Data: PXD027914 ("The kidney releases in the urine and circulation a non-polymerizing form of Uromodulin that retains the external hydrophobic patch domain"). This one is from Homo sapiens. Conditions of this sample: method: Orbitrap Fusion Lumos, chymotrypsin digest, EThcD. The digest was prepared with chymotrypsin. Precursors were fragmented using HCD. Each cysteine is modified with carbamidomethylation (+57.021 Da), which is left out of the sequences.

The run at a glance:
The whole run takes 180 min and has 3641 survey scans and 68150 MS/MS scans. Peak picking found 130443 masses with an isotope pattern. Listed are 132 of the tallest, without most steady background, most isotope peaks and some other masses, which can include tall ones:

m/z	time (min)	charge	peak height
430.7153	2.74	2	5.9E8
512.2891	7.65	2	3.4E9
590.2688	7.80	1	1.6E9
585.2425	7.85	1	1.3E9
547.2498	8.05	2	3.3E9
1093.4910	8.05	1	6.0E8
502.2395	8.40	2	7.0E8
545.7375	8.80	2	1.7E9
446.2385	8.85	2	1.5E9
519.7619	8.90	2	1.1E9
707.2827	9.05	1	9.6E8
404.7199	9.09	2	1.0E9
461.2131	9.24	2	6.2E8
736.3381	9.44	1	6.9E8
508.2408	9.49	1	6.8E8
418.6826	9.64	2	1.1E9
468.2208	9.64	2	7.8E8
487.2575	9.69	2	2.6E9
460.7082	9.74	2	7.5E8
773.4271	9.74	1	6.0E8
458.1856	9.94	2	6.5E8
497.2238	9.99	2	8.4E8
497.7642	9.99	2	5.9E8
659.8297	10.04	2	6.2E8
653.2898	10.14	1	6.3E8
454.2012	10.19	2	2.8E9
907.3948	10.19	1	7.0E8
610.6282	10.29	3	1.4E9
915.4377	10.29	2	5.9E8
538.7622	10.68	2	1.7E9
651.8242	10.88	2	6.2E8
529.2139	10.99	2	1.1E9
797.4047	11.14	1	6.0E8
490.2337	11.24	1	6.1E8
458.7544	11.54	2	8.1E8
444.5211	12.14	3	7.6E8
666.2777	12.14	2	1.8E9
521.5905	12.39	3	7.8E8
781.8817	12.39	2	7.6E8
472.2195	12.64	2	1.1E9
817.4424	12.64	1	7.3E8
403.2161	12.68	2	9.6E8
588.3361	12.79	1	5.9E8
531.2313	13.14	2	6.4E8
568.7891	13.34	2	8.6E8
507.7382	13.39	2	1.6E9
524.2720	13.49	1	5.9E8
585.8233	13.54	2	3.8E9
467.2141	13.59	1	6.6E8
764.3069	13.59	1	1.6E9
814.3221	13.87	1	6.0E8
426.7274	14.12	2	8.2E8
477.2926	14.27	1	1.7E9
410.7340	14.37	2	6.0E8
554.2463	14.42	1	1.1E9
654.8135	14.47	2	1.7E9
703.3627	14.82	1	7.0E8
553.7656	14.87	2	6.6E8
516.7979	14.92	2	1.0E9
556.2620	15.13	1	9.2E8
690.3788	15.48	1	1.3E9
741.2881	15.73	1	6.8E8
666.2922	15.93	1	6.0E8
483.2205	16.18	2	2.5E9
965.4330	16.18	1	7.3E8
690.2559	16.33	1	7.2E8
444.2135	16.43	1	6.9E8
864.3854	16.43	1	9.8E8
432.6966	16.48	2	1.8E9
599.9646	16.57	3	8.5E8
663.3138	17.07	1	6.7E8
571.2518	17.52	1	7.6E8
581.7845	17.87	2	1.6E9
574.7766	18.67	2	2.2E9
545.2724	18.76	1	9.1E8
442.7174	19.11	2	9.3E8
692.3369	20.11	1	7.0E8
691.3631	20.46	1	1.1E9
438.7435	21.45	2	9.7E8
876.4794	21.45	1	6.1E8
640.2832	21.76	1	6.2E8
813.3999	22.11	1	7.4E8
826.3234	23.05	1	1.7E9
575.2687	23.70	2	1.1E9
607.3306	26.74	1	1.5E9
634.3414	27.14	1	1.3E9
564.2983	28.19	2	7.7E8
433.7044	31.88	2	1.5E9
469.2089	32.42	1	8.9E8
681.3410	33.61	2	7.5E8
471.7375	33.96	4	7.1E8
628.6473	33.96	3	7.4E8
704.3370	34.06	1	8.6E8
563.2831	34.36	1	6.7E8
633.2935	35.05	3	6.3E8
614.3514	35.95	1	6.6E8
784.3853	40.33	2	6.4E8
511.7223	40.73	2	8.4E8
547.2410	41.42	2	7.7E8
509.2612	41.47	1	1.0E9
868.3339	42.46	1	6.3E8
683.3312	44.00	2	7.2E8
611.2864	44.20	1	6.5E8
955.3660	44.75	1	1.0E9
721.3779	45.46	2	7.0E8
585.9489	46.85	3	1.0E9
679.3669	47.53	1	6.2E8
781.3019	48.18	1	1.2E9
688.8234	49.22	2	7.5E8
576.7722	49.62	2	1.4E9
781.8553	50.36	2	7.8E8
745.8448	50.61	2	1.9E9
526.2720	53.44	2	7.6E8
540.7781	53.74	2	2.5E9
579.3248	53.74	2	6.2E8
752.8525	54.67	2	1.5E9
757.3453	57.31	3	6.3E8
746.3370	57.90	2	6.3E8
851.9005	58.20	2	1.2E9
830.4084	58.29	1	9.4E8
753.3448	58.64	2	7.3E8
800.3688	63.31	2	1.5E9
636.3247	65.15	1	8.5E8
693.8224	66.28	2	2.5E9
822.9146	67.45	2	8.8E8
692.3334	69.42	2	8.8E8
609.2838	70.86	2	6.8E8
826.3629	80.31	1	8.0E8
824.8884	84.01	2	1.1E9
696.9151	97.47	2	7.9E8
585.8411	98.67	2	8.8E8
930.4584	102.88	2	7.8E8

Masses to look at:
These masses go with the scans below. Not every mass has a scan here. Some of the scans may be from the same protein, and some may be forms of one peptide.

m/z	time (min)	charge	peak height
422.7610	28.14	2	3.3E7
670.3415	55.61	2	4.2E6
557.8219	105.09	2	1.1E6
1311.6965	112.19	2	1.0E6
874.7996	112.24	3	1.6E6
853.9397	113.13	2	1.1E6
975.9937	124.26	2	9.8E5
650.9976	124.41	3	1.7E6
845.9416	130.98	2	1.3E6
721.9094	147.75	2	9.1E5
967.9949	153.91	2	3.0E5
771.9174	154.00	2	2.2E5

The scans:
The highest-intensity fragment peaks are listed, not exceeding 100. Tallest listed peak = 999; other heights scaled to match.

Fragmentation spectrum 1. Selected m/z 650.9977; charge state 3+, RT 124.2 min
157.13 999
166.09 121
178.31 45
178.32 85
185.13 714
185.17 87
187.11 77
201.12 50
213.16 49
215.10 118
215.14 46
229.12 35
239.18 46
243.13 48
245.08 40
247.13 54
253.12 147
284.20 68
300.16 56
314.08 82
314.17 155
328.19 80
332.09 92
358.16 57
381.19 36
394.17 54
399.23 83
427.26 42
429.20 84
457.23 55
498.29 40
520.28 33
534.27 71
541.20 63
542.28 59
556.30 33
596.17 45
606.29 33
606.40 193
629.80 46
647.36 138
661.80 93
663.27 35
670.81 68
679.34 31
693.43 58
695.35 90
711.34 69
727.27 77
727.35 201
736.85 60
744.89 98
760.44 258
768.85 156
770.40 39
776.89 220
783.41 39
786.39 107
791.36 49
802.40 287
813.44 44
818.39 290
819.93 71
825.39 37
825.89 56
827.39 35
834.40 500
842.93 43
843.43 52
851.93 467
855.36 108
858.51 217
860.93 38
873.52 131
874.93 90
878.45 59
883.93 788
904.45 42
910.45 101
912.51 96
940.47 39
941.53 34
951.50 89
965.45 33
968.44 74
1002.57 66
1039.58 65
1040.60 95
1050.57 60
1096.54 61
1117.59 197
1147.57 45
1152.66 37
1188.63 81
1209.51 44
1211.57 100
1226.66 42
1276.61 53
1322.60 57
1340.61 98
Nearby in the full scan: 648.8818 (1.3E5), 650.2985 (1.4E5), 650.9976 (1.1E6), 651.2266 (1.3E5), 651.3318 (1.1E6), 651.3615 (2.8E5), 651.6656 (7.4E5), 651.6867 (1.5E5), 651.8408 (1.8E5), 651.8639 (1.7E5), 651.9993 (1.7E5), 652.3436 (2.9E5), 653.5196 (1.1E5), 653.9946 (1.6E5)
Candidates:
1) ALVDVLEDKLKGEM[Oxidation]M[Oxidation]DL (confidence 0.50)
2) ALVDVIEDKLKGEM[Oxidation]M[Oxidation]DL (confidence 0.50)
From: L-lactate dehydrogenase B chain (LDHB, P07195) (or a close relative)
Fragment ions under the best match: a2 at 157.13, b2 at 185.13, internal LV-CO at 185.17, internal VD-CO at 187.11, internal LV at 213.16, internal VD at 215.10, internal LE-CO at 215.14, y2-H2O at 229.12, internal LE at 243.13, internal ED at 245.08, y2 at 247.13, b3 at 284.20, internal VDV at 314.17, internal LVD at 328.19, internal LED at 358.16, y3 at 394.17, b4 at 399.23, internal LVDV at 427.26, internal DVLE at 457.23, b5 at 498.29, y4 at 541.20, y10++ at 606.29, y11-H2O++ at 661.80, y6-CH4SO at 663.27, y11++ at 670.81, y12-CH4SO++ at 695.35, y6 at 727.27, y12++ at 727.35, y13-CH4SO++ at 744.89, y13++ at 776.89, y7-CH4SO at 791.36, y14-CH4SO++ at 802.40, y14-H2O++ at 825.39, y14-NH3++ at 825.89, y14++ at 834.40, y15-CH4SO++ at 851.93, y7 at 855.36, y15-H2O++ at 874.93, y15++ at 883.93, y8-CH4SO at 904.45, b16++ at 910.45, y16++ at 940.47, y8 at 968.44, y9 at 1096.54, y10-CH4SO at 1147.57, y10 at 1211.57, y11-CH4SO at 1276.61, y11-H2O at 1322.60, y11 at 1340.61

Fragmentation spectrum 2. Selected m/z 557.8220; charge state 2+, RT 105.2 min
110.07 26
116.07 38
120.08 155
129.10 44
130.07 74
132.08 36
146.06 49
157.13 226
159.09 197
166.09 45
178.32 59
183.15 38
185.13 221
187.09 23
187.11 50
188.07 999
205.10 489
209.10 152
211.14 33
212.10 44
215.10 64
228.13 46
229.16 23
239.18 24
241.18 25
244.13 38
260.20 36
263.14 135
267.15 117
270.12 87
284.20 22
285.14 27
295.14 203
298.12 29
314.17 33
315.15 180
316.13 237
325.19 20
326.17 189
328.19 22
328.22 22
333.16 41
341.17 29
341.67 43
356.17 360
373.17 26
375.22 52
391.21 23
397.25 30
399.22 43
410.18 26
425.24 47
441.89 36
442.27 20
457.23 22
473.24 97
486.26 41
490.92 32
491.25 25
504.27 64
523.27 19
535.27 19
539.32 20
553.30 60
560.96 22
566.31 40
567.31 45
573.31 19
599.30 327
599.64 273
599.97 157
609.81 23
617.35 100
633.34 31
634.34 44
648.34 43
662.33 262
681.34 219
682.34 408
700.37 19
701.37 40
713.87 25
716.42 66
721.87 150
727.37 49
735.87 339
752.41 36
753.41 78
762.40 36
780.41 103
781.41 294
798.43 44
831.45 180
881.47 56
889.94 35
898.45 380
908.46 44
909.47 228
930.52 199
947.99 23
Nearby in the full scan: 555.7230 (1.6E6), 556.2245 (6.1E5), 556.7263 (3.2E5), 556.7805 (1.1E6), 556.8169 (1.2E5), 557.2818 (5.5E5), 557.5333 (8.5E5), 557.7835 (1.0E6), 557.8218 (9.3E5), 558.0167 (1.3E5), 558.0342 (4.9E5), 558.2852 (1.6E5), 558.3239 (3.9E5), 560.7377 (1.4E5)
Candidates:
1) ALVDVLEDKL (confidence 0.45)
2) ALVDVIEDKL (confidence 0.45)
From: L-lactate dehydrogenase B chain (LDHB, P07195) (or a close relative)
Fragment ions under the best match: a2 at 157.13, b2 at 185.13, y2 at 260.20, b3 at 284.20, y3 at 375.22, b4 at 399.22, y4-H2O at 486.26, y4 at 504.27, y5 at 617.35, y6 at 716.42, y7 at 831.45, y8 at 930.52

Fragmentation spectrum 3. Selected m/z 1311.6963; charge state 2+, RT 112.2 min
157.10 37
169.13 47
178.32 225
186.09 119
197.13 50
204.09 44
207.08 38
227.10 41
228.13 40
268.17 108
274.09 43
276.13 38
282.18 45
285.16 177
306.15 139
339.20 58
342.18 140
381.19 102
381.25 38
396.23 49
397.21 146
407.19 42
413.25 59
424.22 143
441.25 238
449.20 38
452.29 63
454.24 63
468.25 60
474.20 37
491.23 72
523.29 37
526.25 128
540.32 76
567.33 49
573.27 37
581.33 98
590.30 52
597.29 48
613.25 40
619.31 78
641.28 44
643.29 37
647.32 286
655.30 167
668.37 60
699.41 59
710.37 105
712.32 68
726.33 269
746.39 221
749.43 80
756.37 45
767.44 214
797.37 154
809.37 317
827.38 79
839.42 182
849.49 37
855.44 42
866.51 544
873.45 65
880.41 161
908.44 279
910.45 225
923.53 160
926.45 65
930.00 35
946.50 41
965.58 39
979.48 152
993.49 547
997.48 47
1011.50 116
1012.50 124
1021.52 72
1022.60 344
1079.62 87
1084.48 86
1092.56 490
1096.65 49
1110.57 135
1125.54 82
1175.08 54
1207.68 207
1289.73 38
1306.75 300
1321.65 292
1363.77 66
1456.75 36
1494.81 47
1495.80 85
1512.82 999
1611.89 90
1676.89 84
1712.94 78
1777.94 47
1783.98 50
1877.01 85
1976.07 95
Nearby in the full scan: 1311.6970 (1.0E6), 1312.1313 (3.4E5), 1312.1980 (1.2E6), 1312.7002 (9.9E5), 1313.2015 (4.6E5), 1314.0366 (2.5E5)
Candidates:
1) IAPVAEEEATVPNNKITVVGVGQVGM (confidence 0.99)
From: L-lactate dehydrogenase B chain (LDHB, P07195)
Fragment ions: internal VG at 157.10, internal PV-CO at 169.13, internal GQ at 186.09, internal PV at 197.13, y2 at 207.08, internal QV at 228.13, internal APV at 268.17, b3 at 282.18, internal VGQ at 285.16, y3 at 306.15, internal APVA at 339.20, internal GVGQ at 342.18, b4 at 381.25, internal PVAE at 397.21, b5 at 452.29, internal PNNK at 454.24, y5-NH3 at 474.20, y5 at 491.23, internal PVAEE at 526.25, internal PNNKI at 567.33, y6-NH3 at 573.27, b6 at 581.33, y6 at 590.30, y7 at 647.32, internal PVAEEE at 655.30, internal PNNKIT at 668.37, b7 at 710.37, y8 at 746.39, b8 at 839.42, b9 at 910.45, b18-H2O++ at 930.00, y10 at 946.50, b10-H2O at 993.49, b10 at 1011.50, b10 iso1 at 1012.50, b11-H2O at 1092.56, b11 at 1110.57, y15-H2O at 1494.81, y15-NH3 at 1495.80, y15 at 1512.82, y16 at 1611.89, b16 at 1676.89, y17 at 1712.94, b17 at 1777.94, y18 at 1783.98, b18 at 1877.01, b19 at 1976.07

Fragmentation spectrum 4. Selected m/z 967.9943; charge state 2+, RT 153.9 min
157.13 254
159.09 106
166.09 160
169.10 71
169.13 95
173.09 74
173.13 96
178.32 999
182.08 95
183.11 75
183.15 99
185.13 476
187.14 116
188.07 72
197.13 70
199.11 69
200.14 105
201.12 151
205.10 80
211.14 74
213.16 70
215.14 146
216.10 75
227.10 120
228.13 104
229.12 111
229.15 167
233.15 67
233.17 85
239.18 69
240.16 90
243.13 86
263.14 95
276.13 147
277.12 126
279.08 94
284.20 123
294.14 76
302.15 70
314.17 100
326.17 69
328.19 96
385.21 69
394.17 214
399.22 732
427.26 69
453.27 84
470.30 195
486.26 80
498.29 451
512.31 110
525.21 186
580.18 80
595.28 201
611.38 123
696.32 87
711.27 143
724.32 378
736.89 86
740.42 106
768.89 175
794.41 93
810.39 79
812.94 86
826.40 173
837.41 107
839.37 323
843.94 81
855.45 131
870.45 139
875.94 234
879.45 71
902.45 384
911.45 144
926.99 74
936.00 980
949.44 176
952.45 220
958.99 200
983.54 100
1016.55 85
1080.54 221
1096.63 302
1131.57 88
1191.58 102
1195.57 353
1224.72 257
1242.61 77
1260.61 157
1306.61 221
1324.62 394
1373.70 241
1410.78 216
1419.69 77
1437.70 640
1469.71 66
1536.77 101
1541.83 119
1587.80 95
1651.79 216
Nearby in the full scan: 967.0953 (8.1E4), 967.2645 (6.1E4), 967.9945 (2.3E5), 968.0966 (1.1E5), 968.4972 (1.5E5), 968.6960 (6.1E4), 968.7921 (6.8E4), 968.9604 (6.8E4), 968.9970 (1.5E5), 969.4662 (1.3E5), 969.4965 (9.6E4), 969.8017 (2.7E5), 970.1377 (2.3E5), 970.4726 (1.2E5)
Candidates:
1) ALVDVLEDKLKGEMM[Oxidation]DL (confidence 0.50)
2) ALVDVIEDKLKGEMM[Oxidation]DL (confidence 0.50)
From: L-lactate dehydrogenase B chain (LDHB, P07195) (or a close relative)
Fragment ions under the best match: a2 at 157.13, b2 at 185.13, internal LV at 213.16, internal LE-CO at 215.14, y2-H2O at 229.12, internal LE at 243.13, internal MM[Oxidation] at 279.08, b3 at 284.20, internal VDV at 314.17, internal LVD at 328.19, y3 at 394.17, b4 at 399.22, internal LVDV at 427.26, a5 at 470.30, internal LEDK at 486.26, b5 at 498.29, y4 at 525.21, b6 at 611.38, y6 at 711.27, y13-CH4SO++ at 736.89, b7 at 740.42, y13++ at 768.89, y14-CH4SO++ at 794.41, y14++ at 826.40, y7 at 839.37, y15-CH4SO++ at 843.94, b8 at 855.45, y15++ at 875.94, b16++ at 902.45, p-CH4SO++ at 936.00, y8 at 952.45, p-H2O++ at 958.99, b9 at 983.54, y9-CH4SO at 1016.55, y9 at 1080.54, b10 at 1096.63, y10-CH4SO at 1131.57, y10 at 1195.57, b11 at 1224.72, y11-CH4SO at 1260.61, y11-H2O at 1306.61, y11 at 1324.62, y12-CH4SO at 1373.70, b13 at 1410.78, y12-H2O at 1419.69, y12 at 1437.70, y13 at 1536.77, b14 at 1541.83, y14-CH4SO at 1587.80, y14 at 1651.79

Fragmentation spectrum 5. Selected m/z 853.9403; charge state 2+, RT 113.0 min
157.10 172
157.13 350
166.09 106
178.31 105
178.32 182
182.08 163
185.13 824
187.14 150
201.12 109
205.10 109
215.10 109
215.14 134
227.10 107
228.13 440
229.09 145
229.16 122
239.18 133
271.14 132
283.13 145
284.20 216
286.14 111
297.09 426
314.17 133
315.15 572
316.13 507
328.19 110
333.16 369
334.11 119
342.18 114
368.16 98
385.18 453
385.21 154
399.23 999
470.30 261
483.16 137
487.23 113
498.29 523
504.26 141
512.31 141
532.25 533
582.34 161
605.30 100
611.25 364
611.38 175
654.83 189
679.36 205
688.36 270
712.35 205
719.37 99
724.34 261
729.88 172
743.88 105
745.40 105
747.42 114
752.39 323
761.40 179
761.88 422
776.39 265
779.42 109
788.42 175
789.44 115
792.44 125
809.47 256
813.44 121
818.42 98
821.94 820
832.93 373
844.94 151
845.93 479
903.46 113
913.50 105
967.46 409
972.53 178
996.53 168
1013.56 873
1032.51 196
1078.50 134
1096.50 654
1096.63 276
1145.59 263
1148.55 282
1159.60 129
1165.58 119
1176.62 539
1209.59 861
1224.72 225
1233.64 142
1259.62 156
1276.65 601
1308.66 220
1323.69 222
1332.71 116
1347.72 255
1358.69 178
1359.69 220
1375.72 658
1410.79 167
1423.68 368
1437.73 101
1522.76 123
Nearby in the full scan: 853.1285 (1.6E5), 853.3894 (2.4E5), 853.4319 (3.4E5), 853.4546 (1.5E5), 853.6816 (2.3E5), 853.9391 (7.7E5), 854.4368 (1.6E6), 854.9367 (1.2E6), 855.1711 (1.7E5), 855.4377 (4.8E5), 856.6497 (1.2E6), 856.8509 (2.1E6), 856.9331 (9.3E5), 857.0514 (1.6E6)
Candidates:
1) ALVDVIEDKLKGEM[Oxidation]M (confidence 0.45)
2) ALVDVLEDKLKGEM[Oxidation]M (confidence 0.45)
From: L-lactate dehydrogenase B chain (LDHB, P07195) (or a close relative)
Fragment ions under the best match: a2 at 157.13, b2 at 185.13, b3 at 284.20, y2 at 297.09, internal VDV at 314.17, internal LVD at 328.19, internal GEM[Oxidation] at 334.11, b4 at 399.23, a5 at 470.30, y4 at 483.16, b5 at 498.29, y10++ at 605.30, y5 at 611.25, b6 at 611.38, y11++ at 654.83, y12++ at 712.35, y6 at 724.34, y13-CH4SO++ at 729.88, y13++ at 761.88, b14++ at 779.42, y14++ at 818.42, p-CH4SO++ at 821.94, p-H2O++ at 844.94, y8-CH4SO at 903.46, y8 at 967.46, y9-CH4SO at 1032.51, y9-H2O at 1078.50, y9 at 1096.50, b10 at 1096.63, y10-CH4SO at 1145.59, y10 at 1209.59, b11 at 1224.72, y11 at 1308.66, y12-CH4SO at 1359.69, b13 at 1410.79, y12 at 1423.68, y13 at 1522.76

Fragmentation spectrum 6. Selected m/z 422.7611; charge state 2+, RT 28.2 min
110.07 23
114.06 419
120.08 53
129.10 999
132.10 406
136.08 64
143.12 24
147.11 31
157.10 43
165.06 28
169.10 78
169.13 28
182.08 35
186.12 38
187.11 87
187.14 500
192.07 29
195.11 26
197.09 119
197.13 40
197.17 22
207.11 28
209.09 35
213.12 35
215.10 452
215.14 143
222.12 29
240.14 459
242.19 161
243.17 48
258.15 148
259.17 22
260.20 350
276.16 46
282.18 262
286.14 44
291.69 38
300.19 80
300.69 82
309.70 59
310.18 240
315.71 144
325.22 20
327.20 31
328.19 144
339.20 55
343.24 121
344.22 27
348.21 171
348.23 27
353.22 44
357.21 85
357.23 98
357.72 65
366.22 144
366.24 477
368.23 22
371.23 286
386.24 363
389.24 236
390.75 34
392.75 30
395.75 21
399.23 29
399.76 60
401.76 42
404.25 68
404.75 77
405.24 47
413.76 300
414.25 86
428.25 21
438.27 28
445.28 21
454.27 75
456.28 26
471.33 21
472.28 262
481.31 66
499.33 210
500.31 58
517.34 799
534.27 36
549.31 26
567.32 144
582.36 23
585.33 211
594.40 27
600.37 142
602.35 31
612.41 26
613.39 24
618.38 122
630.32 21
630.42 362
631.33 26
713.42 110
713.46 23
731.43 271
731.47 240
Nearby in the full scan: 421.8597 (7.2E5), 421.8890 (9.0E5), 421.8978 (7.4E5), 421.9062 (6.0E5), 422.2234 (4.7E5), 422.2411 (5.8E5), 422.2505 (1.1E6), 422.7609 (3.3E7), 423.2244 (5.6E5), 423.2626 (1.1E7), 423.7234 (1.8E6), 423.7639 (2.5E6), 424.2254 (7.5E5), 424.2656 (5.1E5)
Candidates:
1) [Acetyl]-ATLKEKL (confidence 0.99)
From: L-lactate dehydrogenase B chain (LDHB, P07195)
Fragment ions: b1 at 114.06, y1 at 132.10, a2 at 187.11, internal TL-CO at 187.14, b2-H2O at 197.09, internal TL-H2O at 197.13, b2 at 215.10, internal TL at 215.14, internal KE-H2O at 240.14, y2-H2O at 242.19, y2-NH3 at 243.17, internal KE at 258.15, y4++ at 259.17, y2 at 260.20, a3 at 300.19, b3-H2O at 310.18, y5++ at 315.71, internal TLK-H2O at 325.22, b3 at 328.19, internal TLK at 343.24, b6-H2O++ at 348.21, b6++ at 357.21, y6-H2O++ at 357.23, y6-NH3++ at 357.72, y6++ at 366.24, internal KEK-H2O at 368.23, y3-H2O at 371.23, internal KEK at 386.24, y3 at 389.24, p-H2O++ at 413.76, p-NH3++ at 414.25, b4-H2O at 438.27, b4 at 456.28, internal TLKE at 472.28, y4-H2O at 499.33, y4-NH3 at 500.31, y4 at 517.34, b5-H2O at 567.32, b5 at 585.33, y5-H2O at 612.41, y5-NH3 at 613.39, y5 at 630.42, b6 at 713.42, y6-H2O at 713.46, y6 at 731.47

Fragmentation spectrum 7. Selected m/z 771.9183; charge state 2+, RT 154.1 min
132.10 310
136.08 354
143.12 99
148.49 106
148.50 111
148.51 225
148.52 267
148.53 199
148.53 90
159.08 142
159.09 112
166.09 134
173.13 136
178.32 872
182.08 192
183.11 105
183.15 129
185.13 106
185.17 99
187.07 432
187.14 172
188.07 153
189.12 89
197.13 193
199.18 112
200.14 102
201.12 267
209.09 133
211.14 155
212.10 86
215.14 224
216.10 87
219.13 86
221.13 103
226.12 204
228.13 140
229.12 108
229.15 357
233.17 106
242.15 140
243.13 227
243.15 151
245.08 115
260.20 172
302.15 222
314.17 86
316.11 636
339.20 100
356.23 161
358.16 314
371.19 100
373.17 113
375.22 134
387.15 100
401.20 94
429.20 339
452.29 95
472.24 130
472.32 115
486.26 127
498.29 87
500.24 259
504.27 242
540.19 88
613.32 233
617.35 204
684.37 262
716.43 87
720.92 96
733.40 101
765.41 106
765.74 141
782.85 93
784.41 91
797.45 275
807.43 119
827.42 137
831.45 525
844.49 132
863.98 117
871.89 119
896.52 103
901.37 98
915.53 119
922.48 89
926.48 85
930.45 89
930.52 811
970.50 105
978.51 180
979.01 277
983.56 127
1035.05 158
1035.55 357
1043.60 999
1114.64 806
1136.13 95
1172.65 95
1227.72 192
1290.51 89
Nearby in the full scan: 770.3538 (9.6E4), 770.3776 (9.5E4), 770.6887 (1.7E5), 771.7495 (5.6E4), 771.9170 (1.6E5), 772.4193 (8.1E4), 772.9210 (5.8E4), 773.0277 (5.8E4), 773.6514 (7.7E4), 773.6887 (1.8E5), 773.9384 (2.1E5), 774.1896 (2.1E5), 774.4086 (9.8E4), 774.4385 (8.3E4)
Candidates:
1) ADELALVDVLEDKL (confidence 0.50)
2) ADELALVDVIEDKL (confidence 0.50)
From: L-lactate dehydrogenase B chain (LDHB, P07195) (or a close relative)
Fragment ions under the best match: y1 at 132.10, a2 at 159.08, b2 at 187.07, y2 at 260.20, internal ELA at 314.17, b3 at 316.11, internal DEL at 358.16, internal EDK at 373.17, y3 at 375.22, a4 at 401.20, b4 at 429.20, a5 at 472.24, y4-H2O at 486.26, b5 at 500.24, y4 at 504.27, b6 at 613.32, y5 at 617.35, y6 at 716.43, b8 at 827.42, y7 at 831.45, b9 at 926.48, y8 at 930.52, y9 at 1043.60, y10 at 1114.64, y11 at 1227.72

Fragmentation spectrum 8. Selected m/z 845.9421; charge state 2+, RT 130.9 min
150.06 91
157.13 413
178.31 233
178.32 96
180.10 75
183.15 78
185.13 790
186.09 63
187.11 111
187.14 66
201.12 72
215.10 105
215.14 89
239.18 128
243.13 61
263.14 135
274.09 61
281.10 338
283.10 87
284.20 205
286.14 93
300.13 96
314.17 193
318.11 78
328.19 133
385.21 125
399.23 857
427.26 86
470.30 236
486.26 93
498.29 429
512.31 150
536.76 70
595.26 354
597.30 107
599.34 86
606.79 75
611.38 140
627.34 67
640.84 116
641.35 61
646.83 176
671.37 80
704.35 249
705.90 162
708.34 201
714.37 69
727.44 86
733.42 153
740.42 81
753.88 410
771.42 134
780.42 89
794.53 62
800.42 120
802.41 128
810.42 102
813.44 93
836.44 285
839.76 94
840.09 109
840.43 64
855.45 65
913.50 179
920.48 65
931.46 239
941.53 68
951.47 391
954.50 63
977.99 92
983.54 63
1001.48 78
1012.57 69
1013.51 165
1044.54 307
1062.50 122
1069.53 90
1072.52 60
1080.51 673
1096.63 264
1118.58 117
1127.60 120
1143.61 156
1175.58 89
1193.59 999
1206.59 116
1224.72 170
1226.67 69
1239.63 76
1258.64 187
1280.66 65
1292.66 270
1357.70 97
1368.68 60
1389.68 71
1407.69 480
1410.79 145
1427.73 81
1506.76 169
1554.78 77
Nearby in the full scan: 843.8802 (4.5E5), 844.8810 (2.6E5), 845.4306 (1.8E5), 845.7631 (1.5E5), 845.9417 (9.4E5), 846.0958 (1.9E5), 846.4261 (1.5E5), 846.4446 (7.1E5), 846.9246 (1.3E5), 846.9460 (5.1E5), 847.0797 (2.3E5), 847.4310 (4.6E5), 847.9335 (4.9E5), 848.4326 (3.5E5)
Candidates:
1) ALVDVIEDKLKGEMM (confidence 0.50)
2) ALVDVLEDKLKGEMM (confidence 0.50)
From: L-lactate dehydrogenase B chain (LDHB, P07195) (or a close relative)
Fragment ions under the best match: y1 at 150.06, a2 at 157.13, b2 at 185.13, internal VD-CO at 187.11, internal VD at 215.10, internal IE-CO at 215.14, internal IE at 243.13, y2 at 281.10, b3 at 284.20, internal VDV at 314.17, internal GEM at 318.11, internal LVD at 328.19, b4 at 399.23, internal LVDV at 427.26, a5 at 470.30, internal IEDK at 486.26, b5 at 498.29, y5 at 595.26, y10++ at 597.30, b6 at 611.38, y11++ at 646.83, y12++ at 704.35, b13++ at 705.90, y6 at 708.34, b7 at 740.42, y13++ at 753.88, b14++ at 771.42, y14++ at 810.42, y7 at 836.44, b8 at 855.45, y8 at 951.47, b9 at 983.54, y9-H2O at 1062.50, y9 at 1080.51, b10 at 1096.63, y10-H2O at 1175.58, y10 at 1193.59, b11 at 1224.72, y11 at 1292.66, y12-H2O at 1389.68, y12 at 1407.69, b13 at 1410.79, y13 at 1506.76

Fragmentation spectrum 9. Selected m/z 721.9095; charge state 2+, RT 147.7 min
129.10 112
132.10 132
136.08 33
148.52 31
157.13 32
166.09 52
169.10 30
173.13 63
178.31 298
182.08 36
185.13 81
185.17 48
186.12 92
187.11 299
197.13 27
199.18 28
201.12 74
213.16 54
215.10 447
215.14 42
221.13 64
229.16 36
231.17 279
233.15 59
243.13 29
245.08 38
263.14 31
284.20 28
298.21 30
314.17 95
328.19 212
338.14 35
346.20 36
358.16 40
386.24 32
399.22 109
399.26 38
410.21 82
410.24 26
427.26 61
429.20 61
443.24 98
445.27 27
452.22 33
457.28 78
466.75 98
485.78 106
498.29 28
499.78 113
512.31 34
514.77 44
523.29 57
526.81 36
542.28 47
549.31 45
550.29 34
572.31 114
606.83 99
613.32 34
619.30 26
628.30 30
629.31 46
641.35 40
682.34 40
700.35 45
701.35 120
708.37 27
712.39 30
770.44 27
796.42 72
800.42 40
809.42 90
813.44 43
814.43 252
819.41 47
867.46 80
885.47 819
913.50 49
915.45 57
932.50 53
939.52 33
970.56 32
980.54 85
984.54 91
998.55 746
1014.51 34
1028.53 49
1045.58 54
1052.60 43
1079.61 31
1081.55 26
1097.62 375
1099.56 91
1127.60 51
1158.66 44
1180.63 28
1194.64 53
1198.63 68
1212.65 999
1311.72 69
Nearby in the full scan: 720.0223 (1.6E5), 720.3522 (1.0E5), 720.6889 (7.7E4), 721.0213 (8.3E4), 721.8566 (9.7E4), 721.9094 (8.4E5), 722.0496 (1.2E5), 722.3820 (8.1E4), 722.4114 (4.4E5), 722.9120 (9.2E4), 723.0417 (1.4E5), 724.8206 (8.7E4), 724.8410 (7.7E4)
Candidates:
1) GKSLADELALVDVL (confidence 0.99)
From: L-lactate dehydrogenase B chain (LDHB, P07195)
Fragment ions: y1 at 132.10, internal LA-CO at 157.13, b2-NH3 at 169.10, internal SL-CO at 173.13, internal LA at 185.13, b2 at 186.12, internal VD-CO at 187.11, internal SL at 201.12, y2-H2O at 213.16, internal VD at 215.10, internal EL-CO at 215.14, y2 at 231.17, internal EL at 243.13, internal DE at 245.08, internal ALV at 284.20, internal LAL at 298.21, internal ELA at 314.17, y3-H2O at 328.19, y3 at 346.20, internal DEL at 358.16, b4 at 386.24, internal ALVD at 399.22, y4-H2O at 427.26, internal LADE at 429.20, b9++ at 443.24, y4 at 445.27, b5 at 457.28, b10++ at 499.78, b11++ at 549.31, b6 at 572.31, b12++ at 606.83, b7 at 701.35, b8-H2O at 796.42, b8 at 814.43, b9-H2O at 867.46, b9 at 885.47, a10 at 970.56, b10-H2O at 980.54, b10 at 998.55, b11-H2O at 1079.61, b11 at 1097.62, b12-H2O at 1194.64, b12 at 1212.65, b13 at 1311.72

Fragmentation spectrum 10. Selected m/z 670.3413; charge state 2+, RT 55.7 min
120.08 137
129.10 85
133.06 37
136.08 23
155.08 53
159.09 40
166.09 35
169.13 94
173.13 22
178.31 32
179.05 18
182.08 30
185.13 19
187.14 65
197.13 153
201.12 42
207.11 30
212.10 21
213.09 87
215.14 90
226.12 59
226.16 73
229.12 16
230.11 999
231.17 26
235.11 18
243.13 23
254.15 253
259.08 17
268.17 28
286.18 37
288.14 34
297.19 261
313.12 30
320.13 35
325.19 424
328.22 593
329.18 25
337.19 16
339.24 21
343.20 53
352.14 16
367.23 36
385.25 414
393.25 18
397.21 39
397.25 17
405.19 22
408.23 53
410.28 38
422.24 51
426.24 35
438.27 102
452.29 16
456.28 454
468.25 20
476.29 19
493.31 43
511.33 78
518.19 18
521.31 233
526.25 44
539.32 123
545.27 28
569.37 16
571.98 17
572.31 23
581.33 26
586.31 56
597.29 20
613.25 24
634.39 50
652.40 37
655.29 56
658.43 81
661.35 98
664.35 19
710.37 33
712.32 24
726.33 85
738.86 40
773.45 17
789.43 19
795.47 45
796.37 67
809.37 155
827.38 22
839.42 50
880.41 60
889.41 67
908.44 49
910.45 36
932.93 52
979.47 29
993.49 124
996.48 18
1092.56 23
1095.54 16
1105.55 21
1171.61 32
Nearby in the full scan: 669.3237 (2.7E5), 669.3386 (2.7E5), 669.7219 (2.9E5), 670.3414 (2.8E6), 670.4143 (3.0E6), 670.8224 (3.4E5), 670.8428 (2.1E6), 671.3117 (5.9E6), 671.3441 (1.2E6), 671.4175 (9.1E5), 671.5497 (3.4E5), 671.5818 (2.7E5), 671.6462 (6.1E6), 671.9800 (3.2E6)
Against scan 3, this peptide measures about 1282.71 Da lighter. The peaks in common include that scan's b5, b6, b7, b8 and b9. Moved by the same mass: scan 3's y15 to 230.11 (y2 here), y16 to 329.18 (y3 here).
Candidates:
1) IAPVAEEEATVPN (confidence 0.99)
From: L-lactate dehydrogenase B chain (LDHB, P07195)
Fragment ions: y1 at 133.06, b2 at 185.13, y2-H2O at 212.10, y2-NH3 at 213.09, y2 at 230.11, y3 at 329.18, b5 at 452.29, b6 at 581.33, b7 at 710.37, b8 at 839.42, b9 at 910.45, b10-H2O at 993.49, b11-H2O at 1092.56

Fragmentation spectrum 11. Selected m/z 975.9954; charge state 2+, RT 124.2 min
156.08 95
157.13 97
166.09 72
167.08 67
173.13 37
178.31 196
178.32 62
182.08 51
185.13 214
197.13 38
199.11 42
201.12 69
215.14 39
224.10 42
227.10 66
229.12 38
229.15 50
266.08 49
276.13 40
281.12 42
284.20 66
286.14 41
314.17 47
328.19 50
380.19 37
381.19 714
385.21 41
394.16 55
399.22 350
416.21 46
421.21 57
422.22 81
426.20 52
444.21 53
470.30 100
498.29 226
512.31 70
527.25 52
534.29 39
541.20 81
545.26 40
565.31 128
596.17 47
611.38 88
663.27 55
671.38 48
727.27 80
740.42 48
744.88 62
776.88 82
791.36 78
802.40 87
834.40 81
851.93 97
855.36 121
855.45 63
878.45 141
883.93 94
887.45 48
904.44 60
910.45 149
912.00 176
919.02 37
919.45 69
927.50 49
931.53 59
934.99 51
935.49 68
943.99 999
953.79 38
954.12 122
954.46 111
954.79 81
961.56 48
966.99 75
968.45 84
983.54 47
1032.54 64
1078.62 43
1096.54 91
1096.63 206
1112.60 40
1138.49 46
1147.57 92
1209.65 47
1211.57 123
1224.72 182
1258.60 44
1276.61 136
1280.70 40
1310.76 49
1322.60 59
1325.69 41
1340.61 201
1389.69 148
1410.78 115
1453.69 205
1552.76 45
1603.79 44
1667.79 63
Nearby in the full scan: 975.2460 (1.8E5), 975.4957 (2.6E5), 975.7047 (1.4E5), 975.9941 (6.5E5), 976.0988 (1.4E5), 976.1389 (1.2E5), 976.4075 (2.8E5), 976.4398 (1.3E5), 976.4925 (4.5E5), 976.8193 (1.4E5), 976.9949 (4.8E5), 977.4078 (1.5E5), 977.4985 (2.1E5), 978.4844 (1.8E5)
Candidates:
1) ALVDVLEDKLKGEM[Oxidation]M[Oxidation]DL (confidence 0.50)
2) ALVDVIEDKLKGEM[Oxidation]M[Oxidation]DL (confidence 0.50)
From: L-lactate dehydrogenase B chain (LDHB, P07195) (or a close relative)
Fragment ions under the best match: a2 at 157.13, b2 at 185.13, y2-H2O at 229.12, b3 at 284.20, internal VDV at 314.17, internal LVD at 328.19, y3 at 394.16, b4 at 399.22, a5 at 470.30, b5 at 498.29, y4 at 541.20, b6 at 611.38, y6-CH4SO at 663.27, y6 at 727.27, b7 at 740.42, y13-CH4SO++ at 744.88, y13++ at 776.88, y7-CH4SO at 791.36, y14-CH4SO++ at 802.40, y14++ at 834.40, y15-CH4SO++ at 851.93, y7 at 855.36, b8 at 855.45, y15++ at 883.93, y8-CH4SO at 904.44, b16++ at 910.45, p-CH4SO++ at 943.99, p-H2O++ at 966.99, y8 at 968.45, b9 at 983.54, y9-CH4SO at 1032.54, b10-H2O at 1078.62, y9 at 1096.54, b10 at 1096.63, y10-CH4SO at 1147.57, y10 at 1211.57, b11 at 1224.72, y11-CH4SO at 1276.61, y11-H2O at 1322.60, y11 at 1340.61, y12-CH4SO at 1389.69, b13 at 1410.78, y12 at 1453.69, y13 at 1552.76, y14-CH4SO at 1603.79, y14 at 1667.79

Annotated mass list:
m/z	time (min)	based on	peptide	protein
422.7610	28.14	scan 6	[Acetyl]-ATLKEKL	LDHB
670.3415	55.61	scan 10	IAPVAEEEATVPN	LDHB
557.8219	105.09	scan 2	ALVDVLEDKL (I or L uncertain)	LDHB (or a close relative)
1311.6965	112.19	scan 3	IAPVAEEEATVPNNKITVVGVGQVGM	LDHB
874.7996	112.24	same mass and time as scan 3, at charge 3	IAPVAEEEATVPNNKITVVGVGQVGM	LDHB
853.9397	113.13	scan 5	ALVDVIEDKLKGEM[Oxidation]M (I or L uncertain)	LDHB (or a close relative)
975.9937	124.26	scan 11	ALVDVLEDKLKGEM[Oxidation]M[Oxidation]DL (I or L uncertain)	LDHB (or a close relative)
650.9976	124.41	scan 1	ALVDVLEDKLKGEM[Oxidation]M[Oxidation]DL (I or L uncertain)	LDHB (or a close relative)
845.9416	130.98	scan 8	ALVDVIEDKLKGEMM (I or L uncertain)	LDHB (or a close relative)
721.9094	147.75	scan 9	GKSLADELALVDVL	LDHB
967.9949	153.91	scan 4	ALVDVLEDKLKGEMM[Oxidation]DL (I or L uncertain)	LDHB (or a close relative)
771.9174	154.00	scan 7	ADELALVDVLEDKL (I or L uncertain)	LDHB (or a close relative)

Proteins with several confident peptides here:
- Scans 1, 2, 3, 4, 5, 6, 7, 8, 9, 10 and 11: 8 peptides of L-lactate dehydrogenase B chain (LDHB, P07195). These scans cover residues 2-34 and 42-66 of its 334 residues. 4 of the peptides could also come from a close relative.